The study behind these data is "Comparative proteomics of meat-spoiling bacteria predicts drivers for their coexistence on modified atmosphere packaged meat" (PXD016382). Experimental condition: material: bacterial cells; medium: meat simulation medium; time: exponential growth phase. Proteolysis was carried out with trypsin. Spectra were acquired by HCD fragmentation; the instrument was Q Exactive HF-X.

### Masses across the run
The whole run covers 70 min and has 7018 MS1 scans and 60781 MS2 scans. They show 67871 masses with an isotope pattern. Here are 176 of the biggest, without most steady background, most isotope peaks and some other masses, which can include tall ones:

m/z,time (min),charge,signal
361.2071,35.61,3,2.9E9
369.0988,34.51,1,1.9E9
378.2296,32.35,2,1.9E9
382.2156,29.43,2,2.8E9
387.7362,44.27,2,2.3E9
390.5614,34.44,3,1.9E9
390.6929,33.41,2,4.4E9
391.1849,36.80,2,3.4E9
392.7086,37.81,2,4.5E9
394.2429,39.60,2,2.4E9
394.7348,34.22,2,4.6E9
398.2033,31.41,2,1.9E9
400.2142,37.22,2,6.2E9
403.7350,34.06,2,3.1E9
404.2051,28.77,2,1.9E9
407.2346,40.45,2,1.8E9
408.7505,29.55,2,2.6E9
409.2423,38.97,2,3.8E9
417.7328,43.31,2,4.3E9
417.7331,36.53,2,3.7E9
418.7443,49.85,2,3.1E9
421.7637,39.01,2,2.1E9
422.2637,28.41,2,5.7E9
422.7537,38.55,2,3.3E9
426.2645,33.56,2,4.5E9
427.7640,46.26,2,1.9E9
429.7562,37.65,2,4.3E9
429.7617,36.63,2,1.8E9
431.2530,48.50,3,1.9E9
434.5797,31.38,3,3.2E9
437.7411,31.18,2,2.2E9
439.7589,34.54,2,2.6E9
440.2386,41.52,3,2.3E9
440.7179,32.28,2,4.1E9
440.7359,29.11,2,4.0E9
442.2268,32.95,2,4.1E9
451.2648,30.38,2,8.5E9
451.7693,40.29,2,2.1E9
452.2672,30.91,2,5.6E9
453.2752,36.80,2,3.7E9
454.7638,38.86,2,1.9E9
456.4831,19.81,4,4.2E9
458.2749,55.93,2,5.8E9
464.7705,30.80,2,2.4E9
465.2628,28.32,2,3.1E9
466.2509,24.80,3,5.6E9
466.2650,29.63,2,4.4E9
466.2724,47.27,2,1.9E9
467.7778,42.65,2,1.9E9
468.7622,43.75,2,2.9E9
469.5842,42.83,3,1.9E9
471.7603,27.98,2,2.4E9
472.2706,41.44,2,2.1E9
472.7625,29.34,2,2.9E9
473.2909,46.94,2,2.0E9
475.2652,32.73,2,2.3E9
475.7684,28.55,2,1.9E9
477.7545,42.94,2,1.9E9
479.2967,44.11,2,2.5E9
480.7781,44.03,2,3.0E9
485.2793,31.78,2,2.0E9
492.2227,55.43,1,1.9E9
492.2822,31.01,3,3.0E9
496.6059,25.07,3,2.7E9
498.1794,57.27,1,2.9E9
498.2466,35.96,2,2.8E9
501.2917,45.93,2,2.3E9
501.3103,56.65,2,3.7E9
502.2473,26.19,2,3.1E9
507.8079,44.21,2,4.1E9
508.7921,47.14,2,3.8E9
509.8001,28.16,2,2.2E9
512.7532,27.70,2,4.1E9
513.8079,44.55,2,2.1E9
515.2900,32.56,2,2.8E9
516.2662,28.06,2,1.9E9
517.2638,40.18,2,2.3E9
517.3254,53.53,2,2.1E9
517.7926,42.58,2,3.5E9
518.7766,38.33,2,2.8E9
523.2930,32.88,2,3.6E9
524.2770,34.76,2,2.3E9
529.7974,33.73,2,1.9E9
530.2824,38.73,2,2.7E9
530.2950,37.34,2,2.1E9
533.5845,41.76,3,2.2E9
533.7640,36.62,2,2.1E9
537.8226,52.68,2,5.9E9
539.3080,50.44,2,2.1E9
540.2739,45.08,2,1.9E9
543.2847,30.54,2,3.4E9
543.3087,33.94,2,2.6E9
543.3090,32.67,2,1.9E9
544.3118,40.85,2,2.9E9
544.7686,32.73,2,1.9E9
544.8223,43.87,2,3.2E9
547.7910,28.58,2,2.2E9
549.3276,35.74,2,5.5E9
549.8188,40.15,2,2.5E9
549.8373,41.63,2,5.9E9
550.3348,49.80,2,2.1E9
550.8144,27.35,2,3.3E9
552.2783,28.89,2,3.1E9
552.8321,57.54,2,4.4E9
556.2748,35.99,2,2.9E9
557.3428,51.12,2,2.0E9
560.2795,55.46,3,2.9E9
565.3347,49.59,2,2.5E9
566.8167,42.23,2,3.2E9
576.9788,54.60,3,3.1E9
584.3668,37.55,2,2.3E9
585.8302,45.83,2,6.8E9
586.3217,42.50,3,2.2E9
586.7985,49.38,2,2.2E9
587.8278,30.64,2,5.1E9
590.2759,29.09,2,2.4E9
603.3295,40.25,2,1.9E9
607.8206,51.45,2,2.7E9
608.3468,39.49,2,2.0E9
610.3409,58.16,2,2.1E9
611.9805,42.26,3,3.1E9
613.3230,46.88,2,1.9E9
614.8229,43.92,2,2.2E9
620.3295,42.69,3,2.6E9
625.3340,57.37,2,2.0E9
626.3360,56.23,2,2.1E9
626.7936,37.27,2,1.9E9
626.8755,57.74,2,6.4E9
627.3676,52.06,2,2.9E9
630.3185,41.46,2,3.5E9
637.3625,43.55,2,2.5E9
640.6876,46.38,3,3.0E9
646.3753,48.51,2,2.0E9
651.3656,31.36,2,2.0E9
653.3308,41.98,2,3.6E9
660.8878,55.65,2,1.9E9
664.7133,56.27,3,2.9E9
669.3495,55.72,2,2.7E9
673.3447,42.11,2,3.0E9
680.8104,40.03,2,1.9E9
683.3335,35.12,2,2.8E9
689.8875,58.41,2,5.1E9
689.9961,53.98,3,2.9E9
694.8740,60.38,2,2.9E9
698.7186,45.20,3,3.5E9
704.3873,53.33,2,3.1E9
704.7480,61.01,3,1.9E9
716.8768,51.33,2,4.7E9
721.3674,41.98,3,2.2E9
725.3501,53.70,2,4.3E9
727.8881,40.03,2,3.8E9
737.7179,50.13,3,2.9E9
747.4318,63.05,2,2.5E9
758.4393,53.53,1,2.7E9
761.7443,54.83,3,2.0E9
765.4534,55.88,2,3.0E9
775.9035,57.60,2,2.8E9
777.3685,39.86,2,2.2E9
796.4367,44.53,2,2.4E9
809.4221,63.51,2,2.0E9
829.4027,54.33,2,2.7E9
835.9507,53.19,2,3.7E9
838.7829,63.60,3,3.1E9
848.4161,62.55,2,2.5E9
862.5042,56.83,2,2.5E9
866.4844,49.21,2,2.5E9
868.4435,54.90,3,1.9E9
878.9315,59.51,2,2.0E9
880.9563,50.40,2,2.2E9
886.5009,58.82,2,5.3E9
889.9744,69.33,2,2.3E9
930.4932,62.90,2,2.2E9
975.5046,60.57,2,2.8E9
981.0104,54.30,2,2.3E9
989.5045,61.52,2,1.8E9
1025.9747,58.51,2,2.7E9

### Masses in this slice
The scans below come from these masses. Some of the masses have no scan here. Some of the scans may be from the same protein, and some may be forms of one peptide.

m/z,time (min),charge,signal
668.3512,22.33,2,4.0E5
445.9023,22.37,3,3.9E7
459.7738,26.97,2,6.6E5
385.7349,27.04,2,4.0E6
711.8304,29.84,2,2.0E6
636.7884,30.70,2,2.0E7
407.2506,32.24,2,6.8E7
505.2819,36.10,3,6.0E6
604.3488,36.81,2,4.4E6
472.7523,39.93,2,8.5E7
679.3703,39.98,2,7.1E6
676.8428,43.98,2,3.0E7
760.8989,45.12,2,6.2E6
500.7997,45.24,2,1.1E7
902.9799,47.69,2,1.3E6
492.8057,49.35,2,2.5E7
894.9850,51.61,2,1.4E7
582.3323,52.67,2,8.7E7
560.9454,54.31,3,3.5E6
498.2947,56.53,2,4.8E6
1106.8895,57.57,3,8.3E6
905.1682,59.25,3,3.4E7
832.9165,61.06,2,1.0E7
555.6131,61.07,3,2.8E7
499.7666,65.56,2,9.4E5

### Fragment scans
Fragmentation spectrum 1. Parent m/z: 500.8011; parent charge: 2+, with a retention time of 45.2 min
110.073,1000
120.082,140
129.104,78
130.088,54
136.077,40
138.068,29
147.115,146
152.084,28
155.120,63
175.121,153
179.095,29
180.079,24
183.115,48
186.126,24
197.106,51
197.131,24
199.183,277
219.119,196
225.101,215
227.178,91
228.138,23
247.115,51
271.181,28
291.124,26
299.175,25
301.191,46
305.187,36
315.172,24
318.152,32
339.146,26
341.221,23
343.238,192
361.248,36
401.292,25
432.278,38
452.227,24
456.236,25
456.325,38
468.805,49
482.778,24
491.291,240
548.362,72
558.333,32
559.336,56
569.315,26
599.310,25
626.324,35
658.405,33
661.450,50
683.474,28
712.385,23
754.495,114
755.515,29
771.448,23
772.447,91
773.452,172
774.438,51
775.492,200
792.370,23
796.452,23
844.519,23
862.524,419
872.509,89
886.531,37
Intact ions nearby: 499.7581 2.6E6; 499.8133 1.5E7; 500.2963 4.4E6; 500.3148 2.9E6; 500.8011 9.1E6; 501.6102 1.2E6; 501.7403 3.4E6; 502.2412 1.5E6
Assigned peaks: immonium H (110.073), y7 (862.524), precursor-H2O++ (491.291), b2 (225.101), y6 (775.492), y1 (175.121), immonium F (120.082), y4 (548.362), a2 (197.106), y5 (661.450), y2-NH3 (271.181), b3 (339.146), y3 (401.292), b4 (452.227), int(SNL) (315.172), y7-H2O (844.519), int(NL) (228.138), b6 (712.385)
Best hit: HSNLFLIR with an M+1 precursor
Estimated confidence: 90%
Close rivals: M(ox)VANILPVK, probability 5%
Another sequence also explains some of the peaks.
Likely co-fragmented peptide: LLNVSGIGPK (2+, m/z 499.31): y1 (147.115), b2 (227.178), y3 (301.191), b3 (341.221), y6 (558.333), y8 (771.448)

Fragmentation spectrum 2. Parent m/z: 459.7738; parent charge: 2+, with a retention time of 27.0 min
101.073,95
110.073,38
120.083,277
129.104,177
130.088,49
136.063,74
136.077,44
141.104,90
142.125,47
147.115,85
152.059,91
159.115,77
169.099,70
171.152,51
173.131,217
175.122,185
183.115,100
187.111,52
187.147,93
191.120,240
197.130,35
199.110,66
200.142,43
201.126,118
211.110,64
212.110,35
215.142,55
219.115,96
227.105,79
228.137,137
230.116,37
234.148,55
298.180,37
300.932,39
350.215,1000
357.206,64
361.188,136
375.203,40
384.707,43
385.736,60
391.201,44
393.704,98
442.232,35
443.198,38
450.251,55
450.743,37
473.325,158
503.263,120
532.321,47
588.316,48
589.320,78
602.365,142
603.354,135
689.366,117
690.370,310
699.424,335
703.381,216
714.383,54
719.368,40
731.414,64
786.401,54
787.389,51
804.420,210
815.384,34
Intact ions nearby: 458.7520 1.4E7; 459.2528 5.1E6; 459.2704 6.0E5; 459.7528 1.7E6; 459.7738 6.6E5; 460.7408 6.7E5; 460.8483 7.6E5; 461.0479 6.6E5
Assigned peaks: y6++ (350.215), y6 (699.424), immonium F (120.083), a2 (191.120), y1 (175.122), y4 (473.325), y5 (602.365), b2 (219.115), y7++ (385.736)
Best hit: FAPEAVKR with an M+1 precursor
Estimated confidence: 98%

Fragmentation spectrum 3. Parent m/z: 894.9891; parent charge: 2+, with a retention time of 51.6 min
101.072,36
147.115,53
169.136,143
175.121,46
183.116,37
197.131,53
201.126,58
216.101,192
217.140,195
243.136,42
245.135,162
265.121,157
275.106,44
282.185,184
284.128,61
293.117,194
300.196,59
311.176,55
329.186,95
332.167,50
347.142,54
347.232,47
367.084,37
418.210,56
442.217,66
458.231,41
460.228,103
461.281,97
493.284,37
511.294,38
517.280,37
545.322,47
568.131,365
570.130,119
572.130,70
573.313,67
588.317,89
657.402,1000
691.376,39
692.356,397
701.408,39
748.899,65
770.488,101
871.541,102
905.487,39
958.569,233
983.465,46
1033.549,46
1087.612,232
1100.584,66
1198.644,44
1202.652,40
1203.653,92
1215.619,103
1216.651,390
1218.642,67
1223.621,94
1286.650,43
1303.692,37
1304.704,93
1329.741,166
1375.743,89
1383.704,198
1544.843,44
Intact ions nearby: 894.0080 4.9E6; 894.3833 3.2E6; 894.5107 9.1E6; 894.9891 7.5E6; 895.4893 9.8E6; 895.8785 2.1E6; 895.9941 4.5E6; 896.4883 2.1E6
Assigned peaks: y6 (657.402), y11 (1216.651), y9 (958.569), y10 (1087.612), a2 (217.140), int(SQ) (216.101), y12 (1329.741), b2 (245.135), int(PV-CO) (169.136), b4 (460.228), y8 (871.541), y7 (770.488), y4 (461.281), int(SQL) (329.186), b5 (573.313), b4-H2O (442.217), int(SL) (201.126), int(PVN) (311.176), int(MSQ) (347.142), y1 (147.115), int(PV) (197.131), b3 (332.167), y3 (347.232), a5 (545.322), y11-H2O (1198.644), y14 (1544.843), int(LE) (243.136), int(SQLE) (458.231), int(PVNSL) (511.294), int(SL-H2O) (183.116), immonium Q (101.072)
Best hit: LMSQLEESTIPVNSLK
Estimated confidence: 99%

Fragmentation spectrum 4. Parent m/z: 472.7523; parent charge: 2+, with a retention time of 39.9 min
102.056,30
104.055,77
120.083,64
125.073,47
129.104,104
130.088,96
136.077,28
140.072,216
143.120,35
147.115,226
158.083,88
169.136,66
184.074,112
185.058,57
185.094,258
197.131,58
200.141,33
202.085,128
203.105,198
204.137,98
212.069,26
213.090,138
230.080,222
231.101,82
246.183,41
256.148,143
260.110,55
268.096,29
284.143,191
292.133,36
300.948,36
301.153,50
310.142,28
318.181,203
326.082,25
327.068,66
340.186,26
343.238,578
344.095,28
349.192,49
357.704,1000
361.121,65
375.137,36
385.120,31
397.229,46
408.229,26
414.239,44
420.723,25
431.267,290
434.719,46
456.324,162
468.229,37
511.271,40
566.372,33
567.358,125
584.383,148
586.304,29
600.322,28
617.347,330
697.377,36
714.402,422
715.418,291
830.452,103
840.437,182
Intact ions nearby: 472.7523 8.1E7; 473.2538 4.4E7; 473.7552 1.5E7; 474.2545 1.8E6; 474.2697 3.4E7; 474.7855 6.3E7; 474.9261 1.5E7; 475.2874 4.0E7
Assigned peaks: y3 (343.238), y6 (715.418), y1 (147.115), b2 (230.080), y4 (456.324), y5 (584.383), a2 (202.085), y5-NH3 (567.358), y1-H2O (129.104), y7 (830.452), y1-NH3 (130.088), immonium M (104.055), b3 (361.121), y2 (246.183), int(DMQ) (375.137), b3-NH3 (344.095), b2-H2O (212.069)
Best hit: NDMQLPVK
Estimated confidence: 99%
Likely co-fragmented peptide: ETPWLNGK (2+, m/z 472.75): y2 (204.137), b2 (231.101), y3 (318.181), y4 (431.267), y5 (617.347), y6 (714.402)

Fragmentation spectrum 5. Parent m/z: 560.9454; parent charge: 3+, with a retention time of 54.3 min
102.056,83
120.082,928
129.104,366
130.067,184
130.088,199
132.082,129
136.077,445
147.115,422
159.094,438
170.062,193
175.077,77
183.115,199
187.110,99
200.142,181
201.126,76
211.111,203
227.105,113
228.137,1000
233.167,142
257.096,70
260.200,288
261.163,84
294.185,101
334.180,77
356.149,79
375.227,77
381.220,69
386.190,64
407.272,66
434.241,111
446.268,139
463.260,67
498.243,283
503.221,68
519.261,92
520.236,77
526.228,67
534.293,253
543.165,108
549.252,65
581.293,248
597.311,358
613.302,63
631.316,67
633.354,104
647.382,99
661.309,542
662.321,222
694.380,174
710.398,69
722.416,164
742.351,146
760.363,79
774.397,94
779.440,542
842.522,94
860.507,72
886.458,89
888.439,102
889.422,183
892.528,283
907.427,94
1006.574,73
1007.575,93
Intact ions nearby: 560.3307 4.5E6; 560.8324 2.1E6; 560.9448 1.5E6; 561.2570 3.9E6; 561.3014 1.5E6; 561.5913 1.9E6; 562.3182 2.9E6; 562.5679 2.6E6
Assigned peaks: immonium F (120.082), y5 (661.309), immonium Y (136.077), y1 (147.115), y1-H2O (129.104), y5-CH4SO (597.311), y4 (498.243), y1-NH3 (130.088), b7-H2O (889.422), b6-H2O (742.351), y2 (294.185), y6 (774.397), b7 (907.427), a1 (102.056), b6 (760.363), int(PEE) (356.149), int(IYG) (334.180), y6-CH4SO (710.398), int(PEEF) (503.221), b5 (631.316), b5-H2O (613.302)
Best hit: EFKPEEFIYGM(ox)FK
Estimated confidence: 99%
Likely co-fragmented peptide: KAGDFPVGNVIFMQR (3+, m/z 560.30): b2 (200.142), b5 (519.261), y4 (581.293), y5 (694.380), b9 (886.458)

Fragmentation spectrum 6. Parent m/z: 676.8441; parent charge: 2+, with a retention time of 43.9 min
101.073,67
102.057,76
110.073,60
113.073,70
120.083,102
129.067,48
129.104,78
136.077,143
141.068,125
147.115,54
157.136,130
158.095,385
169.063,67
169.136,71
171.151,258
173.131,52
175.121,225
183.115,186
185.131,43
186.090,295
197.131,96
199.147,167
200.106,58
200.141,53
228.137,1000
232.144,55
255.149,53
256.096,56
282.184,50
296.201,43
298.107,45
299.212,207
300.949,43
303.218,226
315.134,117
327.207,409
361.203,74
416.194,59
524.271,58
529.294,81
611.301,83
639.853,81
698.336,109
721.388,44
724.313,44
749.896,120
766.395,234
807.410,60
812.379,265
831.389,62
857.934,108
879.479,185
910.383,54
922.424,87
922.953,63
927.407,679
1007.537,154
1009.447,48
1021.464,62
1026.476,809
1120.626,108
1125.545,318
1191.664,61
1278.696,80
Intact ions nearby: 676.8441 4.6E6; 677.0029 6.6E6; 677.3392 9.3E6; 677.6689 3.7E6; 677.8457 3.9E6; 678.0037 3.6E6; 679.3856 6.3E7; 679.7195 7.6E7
Assigned peaks: b3 (228.137), y8 (1026.476), y7 (927.407), b4 (327.207), y1-NH3 (158.095), y9 (1125.545), y6 (812.379), int(VV-CO) (171.151), y1 (175.121), a4 (299.212), int(VV) (199.147), immonium Y (136.077), y5 (698.336), y4 (611.301), y2 (361.203), a2 (101.073), y3 (524.271), y7-NH3 (910.383), a3 (200.141), b2 (129.067), y8-NH3 (1009.447)
Best hit: GAVVVDNSSYWR
Estimated confidence: 99%
Likely co-fragmented peptide: NAETDGYSALQLGYQDKR (3+, m/z 677.00): b2 (186.090), y2 (303.218), b3 (315.134), y6 (766.395), y7 (879.479), y8 (1007.537), y9 (1120.626), y10 (1191.664), y11 (1278.696)

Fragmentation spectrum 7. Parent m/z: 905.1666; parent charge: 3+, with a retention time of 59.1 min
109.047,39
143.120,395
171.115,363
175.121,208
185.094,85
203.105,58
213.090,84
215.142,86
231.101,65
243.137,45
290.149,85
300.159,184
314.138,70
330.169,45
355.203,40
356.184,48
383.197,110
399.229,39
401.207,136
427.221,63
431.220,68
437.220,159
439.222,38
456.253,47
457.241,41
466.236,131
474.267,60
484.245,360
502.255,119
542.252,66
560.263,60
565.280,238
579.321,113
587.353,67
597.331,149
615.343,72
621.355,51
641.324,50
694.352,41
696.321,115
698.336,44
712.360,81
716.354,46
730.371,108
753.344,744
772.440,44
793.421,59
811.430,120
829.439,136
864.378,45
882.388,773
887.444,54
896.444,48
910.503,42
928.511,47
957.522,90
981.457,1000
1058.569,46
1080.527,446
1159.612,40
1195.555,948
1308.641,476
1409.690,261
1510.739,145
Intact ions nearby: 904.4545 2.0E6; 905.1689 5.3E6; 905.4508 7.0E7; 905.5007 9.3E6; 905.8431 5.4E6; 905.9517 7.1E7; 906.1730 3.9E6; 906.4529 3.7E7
Assigned peaks: y9 (957.522), a2 (215.142), y5 (587.353), y4 (474.267), y10 (1058.569), b2 (243.137), y7 (772.440), y4-NH3 (457.241), y11 (1159.612)
Best hit: EIPGAPHEVLLVLDATTGQNALQQAK
Estimated confidence: 90%
Likely co-fragmented peptide: GIETTLDVVEGMQFDR (2+, m/z 905.45): b2 (171.115), y1 (175.121), y2 (290.149), b3 (300.159), b4 (401.207), y3 (437.220), b5 (502.255), y4 (565.280), b6 (615.343), y5 (696.321), b7 (730.371), y6 (753.344), b8 (829.439), y7 (882.388), b9 (928.511), y8 (981.457), y9 (1080.527), y10 (1195.555), y11 (1308.641), y12 (1409.690), y13 (1510.739)

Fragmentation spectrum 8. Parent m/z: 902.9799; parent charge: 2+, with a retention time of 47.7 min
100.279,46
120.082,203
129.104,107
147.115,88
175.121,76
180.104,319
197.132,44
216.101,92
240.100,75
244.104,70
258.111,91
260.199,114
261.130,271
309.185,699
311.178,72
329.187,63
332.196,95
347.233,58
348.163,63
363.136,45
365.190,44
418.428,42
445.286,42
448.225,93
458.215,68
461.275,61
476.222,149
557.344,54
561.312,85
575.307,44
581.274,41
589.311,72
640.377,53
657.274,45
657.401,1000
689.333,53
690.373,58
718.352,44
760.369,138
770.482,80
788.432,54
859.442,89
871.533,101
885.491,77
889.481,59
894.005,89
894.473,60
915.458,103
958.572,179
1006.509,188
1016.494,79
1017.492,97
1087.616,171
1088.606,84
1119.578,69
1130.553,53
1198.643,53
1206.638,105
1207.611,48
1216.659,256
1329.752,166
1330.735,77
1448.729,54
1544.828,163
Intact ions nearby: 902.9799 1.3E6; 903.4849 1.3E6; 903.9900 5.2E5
Against scan 3, this peptide measures about 15.98 Da heavier. The peaks in common include that scan's y6, y7, y8, y9, y10, y11, y12 and y14.
Assigned peaks: y6 (657.401), b2 (261.130), y11 (1216.659), y9 (958.572), y10 (1087.616), y12 (1329.752), y14 (1544.828), b4 (476.222), y2 (260.199), y1-H2O (129.104), y8 (871.533), int(SQ) (216.101), y1 (147.115), y7 (770.482), b5 (589.311), int(PVN) (311.178), b4-H2O (458.215), b3 (348.163), int(SQL) (329.187), y4 (461.275), precursor-NH3++ (894.473), y3 (347.233), b10-H2O (1130.553), y11-H2O (1198.643), y6-NH3 (640.377), int(M(ox)SQ) (363.136), b2-CH4SO (197.132), b6 (718.352)
Best hit: LM(ox)SQLEESTIPVNSLK
Estimated confidence: 99%
Likely co-fragmented peptide: KGFDINITPQDEADLK (2+, m/z 902.47): b4 (448.225), b5 (561.312), y5 (575.307), y8 (915.458)

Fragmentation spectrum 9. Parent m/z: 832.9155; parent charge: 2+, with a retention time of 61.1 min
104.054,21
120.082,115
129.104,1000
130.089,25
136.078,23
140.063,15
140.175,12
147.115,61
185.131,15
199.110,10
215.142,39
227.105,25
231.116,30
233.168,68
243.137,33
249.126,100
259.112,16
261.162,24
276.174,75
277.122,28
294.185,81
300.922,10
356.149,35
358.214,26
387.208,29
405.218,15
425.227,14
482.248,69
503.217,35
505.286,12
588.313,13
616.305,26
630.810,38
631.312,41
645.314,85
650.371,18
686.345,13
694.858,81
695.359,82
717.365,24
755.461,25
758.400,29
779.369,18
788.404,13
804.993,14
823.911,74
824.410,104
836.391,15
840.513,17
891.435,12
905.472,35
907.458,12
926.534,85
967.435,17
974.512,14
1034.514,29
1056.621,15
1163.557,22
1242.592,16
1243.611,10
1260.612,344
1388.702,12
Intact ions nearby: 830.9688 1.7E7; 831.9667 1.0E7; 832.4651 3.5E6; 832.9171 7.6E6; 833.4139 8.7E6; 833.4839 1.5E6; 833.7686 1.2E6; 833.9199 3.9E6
Compared with scan 5, the neutral mass is about 16.00 Da lighter. The peaks in common include scan 5's b5, y1 and y2. Moved by the same mass: that scan's y4 to 482.248, y5 to 645.314, y6 to 758.400.
Assigned peaks: y1-H2O (129.104), y10 (1260.612), immonium F (120.082), precursor-H2O++ isotope (824.410), a2 (249.126), y5 (645.314), y11++ isotope (695.359), y11++ (694.858), y2 (294.185), y2-H2O (276.174), precursor-H2O++ (823.911), y4 (482.248), int(FI-CO) (233.168), y1 (147.115), b5 (631.312), y10++ (630.810), y7 (905.472), int(PEE) (356.149), int(PEEF) (503.217), b3-H2O (387.208), y8 (1034.514), y6 (758.400), b2 (277.122), int(PEEFI) (616.305), y1-NH3 (130.089), int(PE) (227.105), int(FI) (261.162), immonium Y (136.078), y9 (1163.557), immonium M (104.054), int(PEEFIY) (779.369), b2-H2O (259.112), y10-H2O (1242.592), b3 (405.218), y3 (425.227), y11-NH3++ (686.345), y11 (1388.702), int(PE-CO) (199.110)
Best hit: EFKPEEFIYGMFK
Estimated confidence: 99%
Likely co-fragmented peptide: EIIMGDTEIHTVLASVAPDFPNK (3+, m/z 833.11): b2 (243.137), y3 (358.214), y4 (505.286), y6 (717.365), y7 (788.404), y9 (974.512)

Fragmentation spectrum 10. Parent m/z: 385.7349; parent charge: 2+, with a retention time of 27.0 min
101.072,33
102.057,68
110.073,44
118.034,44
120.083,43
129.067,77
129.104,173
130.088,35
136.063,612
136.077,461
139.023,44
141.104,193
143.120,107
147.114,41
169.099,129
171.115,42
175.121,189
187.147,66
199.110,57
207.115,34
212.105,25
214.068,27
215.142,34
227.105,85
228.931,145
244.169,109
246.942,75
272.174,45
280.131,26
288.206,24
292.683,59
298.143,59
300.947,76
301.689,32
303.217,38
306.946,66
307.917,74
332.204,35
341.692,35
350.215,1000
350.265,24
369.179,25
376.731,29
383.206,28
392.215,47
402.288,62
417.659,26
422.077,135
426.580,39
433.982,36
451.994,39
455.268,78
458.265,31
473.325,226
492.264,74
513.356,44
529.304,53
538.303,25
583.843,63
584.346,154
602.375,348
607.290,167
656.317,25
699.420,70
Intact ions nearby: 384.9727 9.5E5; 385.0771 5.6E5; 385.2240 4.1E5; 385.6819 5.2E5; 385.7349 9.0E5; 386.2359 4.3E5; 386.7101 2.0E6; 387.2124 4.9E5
Assigned peaks: y6++ (350.215), y5 (602.375), y4 (473.325), a2 (141.104), y1 (175.121), b2 (169.099), y6 (699.420), immonium E (102.057), y3 (402.288), b3 (298.143), y5-H2O++ (292.683), y2 (303.217), y5++ (301.689), precursor-H2O++ (376.731), b3-H2O (280.131), b4 (369.179)
Best hit: APEAVKR
Estimated confidence: 99%

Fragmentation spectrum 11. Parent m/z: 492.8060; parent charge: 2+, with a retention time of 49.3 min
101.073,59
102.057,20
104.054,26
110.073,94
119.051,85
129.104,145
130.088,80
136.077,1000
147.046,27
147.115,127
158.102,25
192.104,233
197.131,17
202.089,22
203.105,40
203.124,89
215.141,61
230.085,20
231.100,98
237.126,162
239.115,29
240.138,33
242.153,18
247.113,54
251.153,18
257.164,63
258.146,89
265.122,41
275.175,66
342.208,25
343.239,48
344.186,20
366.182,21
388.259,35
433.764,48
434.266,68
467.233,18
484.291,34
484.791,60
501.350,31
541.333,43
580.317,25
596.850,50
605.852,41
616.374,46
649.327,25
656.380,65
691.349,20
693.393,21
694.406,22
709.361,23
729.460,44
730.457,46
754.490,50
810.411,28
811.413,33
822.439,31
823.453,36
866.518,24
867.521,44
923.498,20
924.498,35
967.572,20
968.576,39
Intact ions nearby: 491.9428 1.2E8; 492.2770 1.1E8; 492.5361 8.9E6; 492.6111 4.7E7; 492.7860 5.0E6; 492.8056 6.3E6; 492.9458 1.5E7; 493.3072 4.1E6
Assigned peaks: y1-H2O (129.104), y1 (147.115), a2 (203.124), y1-NH3 (130.088), y7 (754.490), y3 (343.239), precursor-NH3++ (484.291), immonium M (104.054)
Best hit: MVANILPVK
Estimated confidence: 90%

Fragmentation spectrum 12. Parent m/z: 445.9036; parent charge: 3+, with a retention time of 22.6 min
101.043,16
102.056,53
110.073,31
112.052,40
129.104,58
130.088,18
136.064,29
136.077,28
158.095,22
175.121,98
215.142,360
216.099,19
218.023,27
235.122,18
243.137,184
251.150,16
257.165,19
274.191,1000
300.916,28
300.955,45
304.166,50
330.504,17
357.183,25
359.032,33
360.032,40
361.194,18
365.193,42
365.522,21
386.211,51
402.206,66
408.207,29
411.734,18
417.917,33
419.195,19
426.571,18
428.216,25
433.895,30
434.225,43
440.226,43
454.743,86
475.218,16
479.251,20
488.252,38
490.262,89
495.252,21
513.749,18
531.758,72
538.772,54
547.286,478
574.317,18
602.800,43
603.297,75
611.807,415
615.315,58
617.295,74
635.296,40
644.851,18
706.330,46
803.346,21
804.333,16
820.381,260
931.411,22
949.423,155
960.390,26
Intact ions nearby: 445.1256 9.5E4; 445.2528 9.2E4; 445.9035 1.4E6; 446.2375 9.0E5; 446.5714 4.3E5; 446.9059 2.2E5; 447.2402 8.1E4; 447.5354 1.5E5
Assigned peaks: y2 (274.191), y9++ (547.286), y10++ (611.807), a2 (215.142), b2 (243.137), y1 (175.121), y8++ (490.262), y7++ (454.743), y10-NH3++ (603.297), b9++ (531.758), y5 (615.315), y9-NH3++ (538.772), immonium E (102.056), y6++ (386.211), y10-H2O++ (602.800), precursor-NH3+++ (440.226), y9+++ (365.193), immonium H (110.073), y10+++ (408.207), b3 (357.183), b4 (428.216), y1-NH3 (158.095), int(NAHR) (479.251), y2-NH3 (257.165), b6++ (361.194)
Best hit: LENAHRPEDVR
Estimated confidence: 99%

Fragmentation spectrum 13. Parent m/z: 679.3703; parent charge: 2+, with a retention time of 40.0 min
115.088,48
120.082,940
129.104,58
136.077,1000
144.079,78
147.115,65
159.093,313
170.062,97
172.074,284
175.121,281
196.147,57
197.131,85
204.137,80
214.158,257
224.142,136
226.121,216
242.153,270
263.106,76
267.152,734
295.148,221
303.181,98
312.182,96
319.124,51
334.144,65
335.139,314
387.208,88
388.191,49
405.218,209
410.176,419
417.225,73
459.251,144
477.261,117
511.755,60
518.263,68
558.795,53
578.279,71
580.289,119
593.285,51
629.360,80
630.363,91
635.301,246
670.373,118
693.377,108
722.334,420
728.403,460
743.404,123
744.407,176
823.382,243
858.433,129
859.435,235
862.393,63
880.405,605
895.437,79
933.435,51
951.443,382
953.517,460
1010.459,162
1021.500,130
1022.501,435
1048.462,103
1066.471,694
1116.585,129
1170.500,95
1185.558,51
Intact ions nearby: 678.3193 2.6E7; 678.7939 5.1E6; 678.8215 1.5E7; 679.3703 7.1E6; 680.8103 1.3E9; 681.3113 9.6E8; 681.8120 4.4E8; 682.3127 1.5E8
Assigned peaks: immonium Y (136.077), y7 (728.403), y9 (953.517), b2 (242.153), a2 (214.158), b3 (405.218), b2-H2O (224.142), y10 (1116.585), y9++ (477.261), b3-H2O (387.208), y2 (204.137), y5 (518.263), y1 (147.115), y1-H2O (129.104), y10++ (558.795), b3-NH3 (388.191)
Best hit: QLYPQPINAEGK
Estimated confidence: 99%
Likely co-fragmented peptide: NGYYDNGIFHR (2+, m/z 678.32): b2 (172.074), y1 (175.121), y2 (312.182), b3 (335.139), y3 (459.251), y5 (629.360), y6 (743.404), y7 (858.433), y8 (1021.500)

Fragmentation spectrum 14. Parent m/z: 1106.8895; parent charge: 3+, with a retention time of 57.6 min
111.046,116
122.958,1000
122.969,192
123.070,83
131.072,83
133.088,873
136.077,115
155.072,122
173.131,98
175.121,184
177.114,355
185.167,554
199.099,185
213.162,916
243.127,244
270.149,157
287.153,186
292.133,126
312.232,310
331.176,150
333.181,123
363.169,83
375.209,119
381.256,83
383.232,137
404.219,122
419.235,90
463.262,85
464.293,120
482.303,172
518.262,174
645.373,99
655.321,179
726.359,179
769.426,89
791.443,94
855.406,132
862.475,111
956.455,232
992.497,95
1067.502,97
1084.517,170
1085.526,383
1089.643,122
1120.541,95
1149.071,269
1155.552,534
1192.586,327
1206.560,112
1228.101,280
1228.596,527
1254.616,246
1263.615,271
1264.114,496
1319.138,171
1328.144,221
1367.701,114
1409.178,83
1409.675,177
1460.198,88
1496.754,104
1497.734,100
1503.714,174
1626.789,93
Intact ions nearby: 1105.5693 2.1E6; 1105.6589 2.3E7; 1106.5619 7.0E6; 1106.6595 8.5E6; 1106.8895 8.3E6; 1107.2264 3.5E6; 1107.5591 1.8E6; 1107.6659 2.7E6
Assigned peaks: b2 (213.162), a2 (185.167), y11 (1155.552), y24++ isotope (1228.596), y25++ isotope (1264.114), y10 isotope (1085.526), y23++ (1192.586), b3 (312.232), y24++ (1228.101), y25++ (1263.615), y22++ (1149.071), y12 (1254.616), y9 (956.455), y6 (655.321), y7 (726.359), y27++ isotope (1409.675), y5 (518.262), b5-H2O (482.303), y26-NH3++ (1319.138), y10 (1084.517), y8 (855.406), int(YQ) (292.133), y3 (333.181), y4 (404.219), immonium Y (136.077), y13 (1367.701), b8 (862.475), y14 (1496.754), b6-H2O (645.373), y10-NH3 (1067.502), y21++ (1120.541), y18++ (992.497), b7 (791.443), y27++ (1409.178), int(YQA) (363.169), b4-H2O (381.256)
Best hit: VIVSTYQAASGAGQTAWEELVAQTEAHNAGEK with an M+2 precursor
Estimated confidence: 85%
Close rivals: VIVSTYQAASGAGQ(deam)TAWEELVAQTEAHNAGEK with an M+1 precursor, probability 15%
The extra dalton could be deamidation or an isotope peak.

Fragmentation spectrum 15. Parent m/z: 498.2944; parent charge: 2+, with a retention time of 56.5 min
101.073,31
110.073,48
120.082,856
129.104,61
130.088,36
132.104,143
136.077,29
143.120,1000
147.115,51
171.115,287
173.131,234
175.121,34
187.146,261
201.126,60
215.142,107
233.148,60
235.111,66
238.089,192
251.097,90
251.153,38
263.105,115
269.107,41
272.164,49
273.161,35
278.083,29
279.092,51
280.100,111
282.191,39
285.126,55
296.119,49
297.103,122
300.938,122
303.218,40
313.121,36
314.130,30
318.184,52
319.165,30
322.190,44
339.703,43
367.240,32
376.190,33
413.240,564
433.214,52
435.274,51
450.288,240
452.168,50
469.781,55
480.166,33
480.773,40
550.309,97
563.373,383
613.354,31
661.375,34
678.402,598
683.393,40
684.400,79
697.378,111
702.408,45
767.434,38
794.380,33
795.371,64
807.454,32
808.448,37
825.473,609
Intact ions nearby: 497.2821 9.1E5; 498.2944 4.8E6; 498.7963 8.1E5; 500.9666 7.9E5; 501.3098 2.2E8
Assigned peaks: a2 (143.120), immonium F (120.082), y6 (825.473), y5 (678.402), y6++ (413.240), y4 (563.373), b2 (171.115), y3 (450.288), int(FD) (263.105), int(FD-CO) (235.111), y1-H2O (129.104), y7++ (469.781), b3 (318.184), b4 (433.214), y1 (147.115), y5++ (339.703), y2 (303.218), y4++ (282.191), y6-NH3 (808.448), y1-NH3 (130.088), y5-NH3 (661.375), int(LFD) (376.190), y6-H2O (807.454)
Best hit: GLFDIFRK
Estimated confidence: 99%

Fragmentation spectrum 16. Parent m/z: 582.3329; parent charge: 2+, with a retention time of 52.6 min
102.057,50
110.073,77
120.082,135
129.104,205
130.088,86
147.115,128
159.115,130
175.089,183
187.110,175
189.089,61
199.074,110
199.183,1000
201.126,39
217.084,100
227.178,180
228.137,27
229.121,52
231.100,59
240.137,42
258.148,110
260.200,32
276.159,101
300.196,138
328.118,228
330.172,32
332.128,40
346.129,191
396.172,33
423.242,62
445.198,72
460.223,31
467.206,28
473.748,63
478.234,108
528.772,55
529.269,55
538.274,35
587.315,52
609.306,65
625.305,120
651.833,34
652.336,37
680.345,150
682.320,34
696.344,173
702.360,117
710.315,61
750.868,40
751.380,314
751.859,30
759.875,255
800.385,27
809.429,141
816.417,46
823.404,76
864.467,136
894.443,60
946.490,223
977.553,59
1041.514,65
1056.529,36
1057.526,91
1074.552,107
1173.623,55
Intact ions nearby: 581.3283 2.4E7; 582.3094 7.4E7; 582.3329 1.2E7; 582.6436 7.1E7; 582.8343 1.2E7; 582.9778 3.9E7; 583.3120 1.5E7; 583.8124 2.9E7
Assigned peaks: y7 (751.380), b2 (187.110), y6 (680.345), b3 (300.196), y8 (864.467), immonium F (120.082), a2 (159.115), y5 (609.306), y3 (423.242), y9 (977.553), y4 (538.274)
Best hit: SVLLAAADTFR
Estimated confidence: 99%

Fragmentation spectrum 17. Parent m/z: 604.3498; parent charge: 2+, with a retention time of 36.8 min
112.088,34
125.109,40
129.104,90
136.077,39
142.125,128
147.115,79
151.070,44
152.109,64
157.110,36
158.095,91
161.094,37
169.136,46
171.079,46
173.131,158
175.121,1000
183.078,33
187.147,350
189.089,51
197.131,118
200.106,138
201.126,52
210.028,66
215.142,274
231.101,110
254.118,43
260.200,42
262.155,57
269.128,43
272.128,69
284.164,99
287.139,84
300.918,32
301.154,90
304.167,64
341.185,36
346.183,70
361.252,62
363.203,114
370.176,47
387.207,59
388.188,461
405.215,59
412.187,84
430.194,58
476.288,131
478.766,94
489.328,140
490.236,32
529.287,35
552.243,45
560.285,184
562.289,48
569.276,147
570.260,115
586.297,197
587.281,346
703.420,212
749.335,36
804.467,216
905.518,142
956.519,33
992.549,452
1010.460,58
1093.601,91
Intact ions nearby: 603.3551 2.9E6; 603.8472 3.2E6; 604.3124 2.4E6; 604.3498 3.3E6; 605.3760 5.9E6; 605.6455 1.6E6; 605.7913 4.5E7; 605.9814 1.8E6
Assigned peaks: no assignments
Best hit: not identified

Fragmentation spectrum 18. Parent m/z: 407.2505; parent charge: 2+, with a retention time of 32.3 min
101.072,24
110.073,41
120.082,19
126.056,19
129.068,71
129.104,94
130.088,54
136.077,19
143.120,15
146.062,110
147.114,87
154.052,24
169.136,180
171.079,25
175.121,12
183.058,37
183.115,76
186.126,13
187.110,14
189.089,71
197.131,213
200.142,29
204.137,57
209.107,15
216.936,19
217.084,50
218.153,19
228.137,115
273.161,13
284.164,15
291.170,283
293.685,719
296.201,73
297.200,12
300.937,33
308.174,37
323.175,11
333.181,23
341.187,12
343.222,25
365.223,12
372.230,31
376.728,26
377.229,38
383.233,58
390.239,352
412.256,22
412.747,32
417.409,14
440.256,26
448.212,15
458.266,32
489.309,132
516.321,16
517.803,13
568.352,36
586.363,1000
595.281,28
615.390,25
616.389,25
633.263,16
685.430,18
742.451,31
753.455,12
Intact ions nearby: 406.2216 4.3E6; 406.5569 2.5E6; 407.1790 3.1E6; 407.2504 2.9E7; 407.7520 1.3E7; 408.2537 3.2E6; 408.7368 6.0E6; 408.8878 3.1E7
Assigned peaks: y6 (586.363), y6++ (293.685), y4 (390.239), y3 (291.170), int(VP) (197.131), int(VP-CO) (169.136), y5 (489.309), b3 (228.137), y1-H2O (129.104), y1 (147.114), int(VPV) (296.201), b2 (129.068), int(PVVS) (383.233), y2 (204.137), y1-NH3 (130.088), y6-H2O (568.352), y8 (742.451), y4-H2O (372.230), a3 (200.142), int(PVVSG) (440.256), y7++ (343.222), a2 (101.072), y7 (685.430), y2-NH3 (187.110), y3-H2O (273.161), y2-H2O (186.126)
Best hit: AGVPVVSGK
Estimated confidence: 99%

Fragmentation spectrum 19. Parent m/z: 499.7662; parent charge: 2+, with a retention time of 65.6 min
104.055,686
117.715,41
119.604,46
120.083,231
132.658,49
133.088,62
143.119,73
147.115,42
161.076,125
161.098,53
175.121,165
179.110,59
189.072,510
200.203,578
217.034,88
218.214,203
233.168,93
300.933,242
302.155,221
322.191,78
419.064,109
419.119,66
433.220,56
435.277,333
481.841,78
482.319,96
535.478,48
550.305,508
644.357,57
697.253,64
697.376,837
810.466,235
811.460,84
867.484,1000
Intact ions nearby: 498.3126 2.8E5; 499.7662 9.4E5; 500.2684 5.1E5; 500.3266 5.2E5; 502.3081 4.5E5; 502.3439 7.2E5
Assigned peaks: y7 (867.484), y5 (697.376), immonium M (104.055), b2 (189.072), y4 (550.305), y3 (435.277), y6 (810.466), immonium F (120.083), b3 (302.155), y1 (175.121), a2 (161.076), y2 (322.191)
Best hit: MGLFDIFR
Estimated confidence: 99%

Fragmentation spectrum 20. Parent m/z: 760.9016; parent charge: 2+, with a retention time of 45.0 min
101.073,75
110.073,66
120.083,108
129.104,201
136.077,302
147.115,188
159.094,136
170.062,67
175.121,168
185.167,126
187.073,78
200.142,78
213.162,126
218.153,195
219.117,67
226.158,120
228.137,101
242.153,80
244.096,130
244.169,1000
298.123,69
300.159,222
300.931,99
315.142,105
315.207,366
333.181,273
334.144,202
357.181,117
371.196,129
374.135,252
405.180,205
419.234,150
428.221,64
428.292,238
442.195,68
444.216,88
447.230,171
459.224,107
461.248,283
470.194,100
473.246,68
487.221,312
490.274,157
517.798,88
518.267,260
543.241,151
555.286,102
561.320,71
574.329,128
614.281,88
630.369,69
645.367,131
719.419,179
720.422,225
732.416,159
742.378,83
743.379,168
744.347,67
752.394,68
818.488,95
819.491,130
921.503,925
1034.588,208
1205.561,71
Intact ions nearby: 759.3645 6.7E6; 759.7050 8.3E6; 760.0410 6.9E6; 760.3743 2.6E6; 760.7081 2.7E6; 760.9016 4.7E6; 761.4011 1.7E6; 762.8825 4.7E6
Assigned peaks: y9 (921.503), b5 (487.221), b4 (374.135), y10 (1034.588), y1 (175.121), a5 (459.224), int(GGI) (228.137), b5-NH3 (470.194), y10++ (517.798), y6 (630.369), precursor-NH3++ (752.394), immonium H (110.073)
Best hit: DSGNILPGHGGILDR
Estimated confidence: 90%

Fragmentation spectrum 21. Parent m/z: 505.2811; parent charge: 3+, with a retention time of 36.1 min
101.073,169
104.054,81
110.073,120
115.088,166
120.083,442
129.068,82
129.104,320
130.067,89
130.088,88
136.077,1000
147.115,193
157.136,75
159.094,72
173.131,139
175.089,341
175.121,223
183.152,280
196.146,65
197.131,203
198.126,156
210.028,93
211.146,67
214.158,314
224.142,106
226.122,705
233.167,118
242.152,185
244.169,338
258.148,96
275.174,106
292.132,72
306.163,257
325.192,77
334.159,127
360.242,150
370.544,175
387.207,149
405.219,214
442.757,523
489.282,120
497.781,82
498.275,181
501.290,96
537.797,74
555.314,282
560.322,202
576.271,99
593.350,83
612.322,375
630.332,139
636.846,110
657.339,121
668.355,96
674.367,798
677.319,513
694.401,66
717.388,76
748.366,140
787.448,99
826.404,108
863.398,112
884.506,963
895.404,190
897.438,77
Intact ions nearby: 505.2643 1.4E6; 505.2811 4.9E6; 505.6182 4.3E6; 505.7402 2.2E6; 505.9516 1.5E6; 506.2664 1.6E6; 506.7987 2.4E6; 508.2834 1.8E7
Against scan 13, this peptide measures about 156.10 Da heavier. Recurring here: scan 13's b2 and b3. Shifted by that mass, divided by the ion's charge: that scan's y2 to 360.242 (y3 here), y5 to 674.367 (y6 here), y7 to 884.506 (y8 here), y9++ to 555.314 (y10++ here), y10++ to 636.846 (y11++ here).
Assigned peaks: immonium Y (136.077), y8 (884.506), y6 (674.367), int(PQ) (226.122), y8++ (442.757), b5-H2O (612.322), a2 (214.158), y10++ (555.314), int(PI-CO) (183.152), y1 (175.121), b3 (405.219), y5 (560.322), b2 (242.152), y9-NH3++ (498.275), y10+++ (370.544), a1 (101.073), int(PQ-CO) (198.126), y3 (360.242), b3-H2O (387.207), b5 (630.332), y6-NH3 (657.339), y4 (489.282), y11++ (636.846), b2-H2O (224.142), y7 (787.448), y9-H2O++ (497.781), int(PIN) (325.192), int(PI) (211.146)
Best hit: QLYPQPINAEGKR
Estimated confidence: 99%

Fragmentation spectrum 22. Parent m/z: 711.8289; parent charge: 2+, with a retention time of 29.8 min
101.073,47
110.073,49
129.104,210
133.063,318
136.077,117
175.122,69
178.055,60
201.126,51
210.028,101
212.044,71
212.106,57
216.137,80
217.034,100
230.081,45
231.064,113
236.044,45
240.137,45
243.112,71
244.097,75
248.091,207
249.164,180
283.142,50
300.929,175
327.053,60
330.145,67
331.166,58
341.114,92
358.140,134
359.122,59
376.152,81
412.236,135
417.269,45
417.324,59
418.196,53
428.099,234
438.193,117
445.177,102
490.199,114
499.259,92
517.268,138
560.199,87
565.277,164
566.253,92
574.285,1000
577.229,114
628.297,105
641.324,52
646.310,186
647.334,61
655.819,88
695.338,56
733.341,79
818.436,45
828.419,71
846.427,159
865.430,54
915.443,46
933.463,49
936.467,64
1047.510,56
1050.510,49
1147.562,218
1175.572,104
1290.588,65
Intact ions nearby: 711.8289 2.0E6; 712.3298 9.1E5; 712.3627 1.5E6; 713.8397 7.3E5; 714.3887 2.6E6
Assigned peaks: y1 (133.063), y2 (248.091), b6 (646.310), b8 (846.427), b5 (517.268), y3-H2O (358.140), y5 (577.229), y4 (490.199), y2-NH3 (231.064), b6-H2O (628.297), b11 (1175.572), int(SNQD) (445.177), b5-H2O (499.259), y5-NH3 (560.199), y3 (376.152), b2 (216.137), b7 (733.341), b8-H2O (828.419), int(SNQ) (330.145), b12 (1290.588), y3-NH3 (359.122), b3 (331.166), b10 (1047.510), b4 (418.196), b9 (933.463), immonium Q (101.073), b9-H2O (915.443), y2-H2O (230.081), a8 (818.436)
Best hit: SKDSVESLSNQDN
Estimated confidence: 99%

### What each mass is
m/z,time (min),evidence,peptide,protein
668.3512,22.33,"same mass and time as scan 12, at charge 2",LENAHRPEDVR,ftsY
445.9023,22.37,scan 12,LENAHRPEDVR,ftsY
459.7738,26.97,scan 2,FAPEAVKR with an M+1 precursor,asd
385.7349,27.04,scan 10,APEAVKR,asd
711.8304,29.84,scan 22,SKDSVESLSNQDN,ftsY
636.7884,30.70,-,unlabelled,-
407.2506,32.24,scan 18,AGVPVVSGK,ftsY
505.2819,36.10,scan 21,QLYPQPINAEGKR,asd
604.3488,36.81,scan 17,unlabelled,-
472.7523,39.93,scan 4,NDMQLPVK,ftsY
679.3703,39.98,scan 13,QLYPQPINAEGK,asd
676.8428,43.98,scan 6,GAVVVDNSSYWR,asd
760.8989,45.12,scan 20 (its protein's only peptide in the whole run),DSGNILPGHGGILDR,Phosphatidate cytidylyltransferase (A0AB35G0S9) (rests on one peptide)
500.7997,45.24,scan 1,HSNLFLIR with an M+1 precursor,rqcH
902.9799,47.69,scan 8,LM(ox)SQLEESTIPVNSLK,asd
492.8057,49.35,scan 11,MVANILPVK,asd
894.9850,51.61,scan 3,LMSQLEESTIPVNSLK,asd
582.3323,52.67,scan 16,SVLLAAADTFR,ftsY
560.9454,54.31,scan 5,EFKPEEFIYGM(ox)FK,ftsY
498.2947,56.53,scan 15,GLFDIFRK,ftsY
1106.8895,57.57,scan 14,VIVSTYQAASGAGQTAWEELVAQTEAHNAGEK with an M+2 precursor,asd
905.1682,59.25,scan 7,EIPGAPHEVLLVLDATTGQNALQQAK,ftsY
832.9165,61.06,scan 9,EFKPEEFIYGMFK,ftsY
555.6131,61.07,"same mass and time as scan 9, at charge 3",EFKPEEFIYGMFK,ftsY
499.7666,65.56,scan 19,MGLFDIFR,ftsY

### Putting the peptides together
- Scans 2, 3, 6, 8, 10, 11, 13, 14 and 21: 8 peptides of Aspartate-semialdehyde dehydrogenase (asd, A0ABS7V1W4). These scans cover residues 21-36, 83-102, 152-192 and 293-305 of its 364 residues.
- Scans 4, 5, 7, 9, 12, 15, 16, 18, 19 and 22: 9 peptides of Signal recognition particle receptor FtsY (ftsY, A0AB35FYC7). These scans cover residues 1-9, 19-31, 144-154, 213-223, 237-245, 297-322, 352-359 and 372-384 of its 388 residues.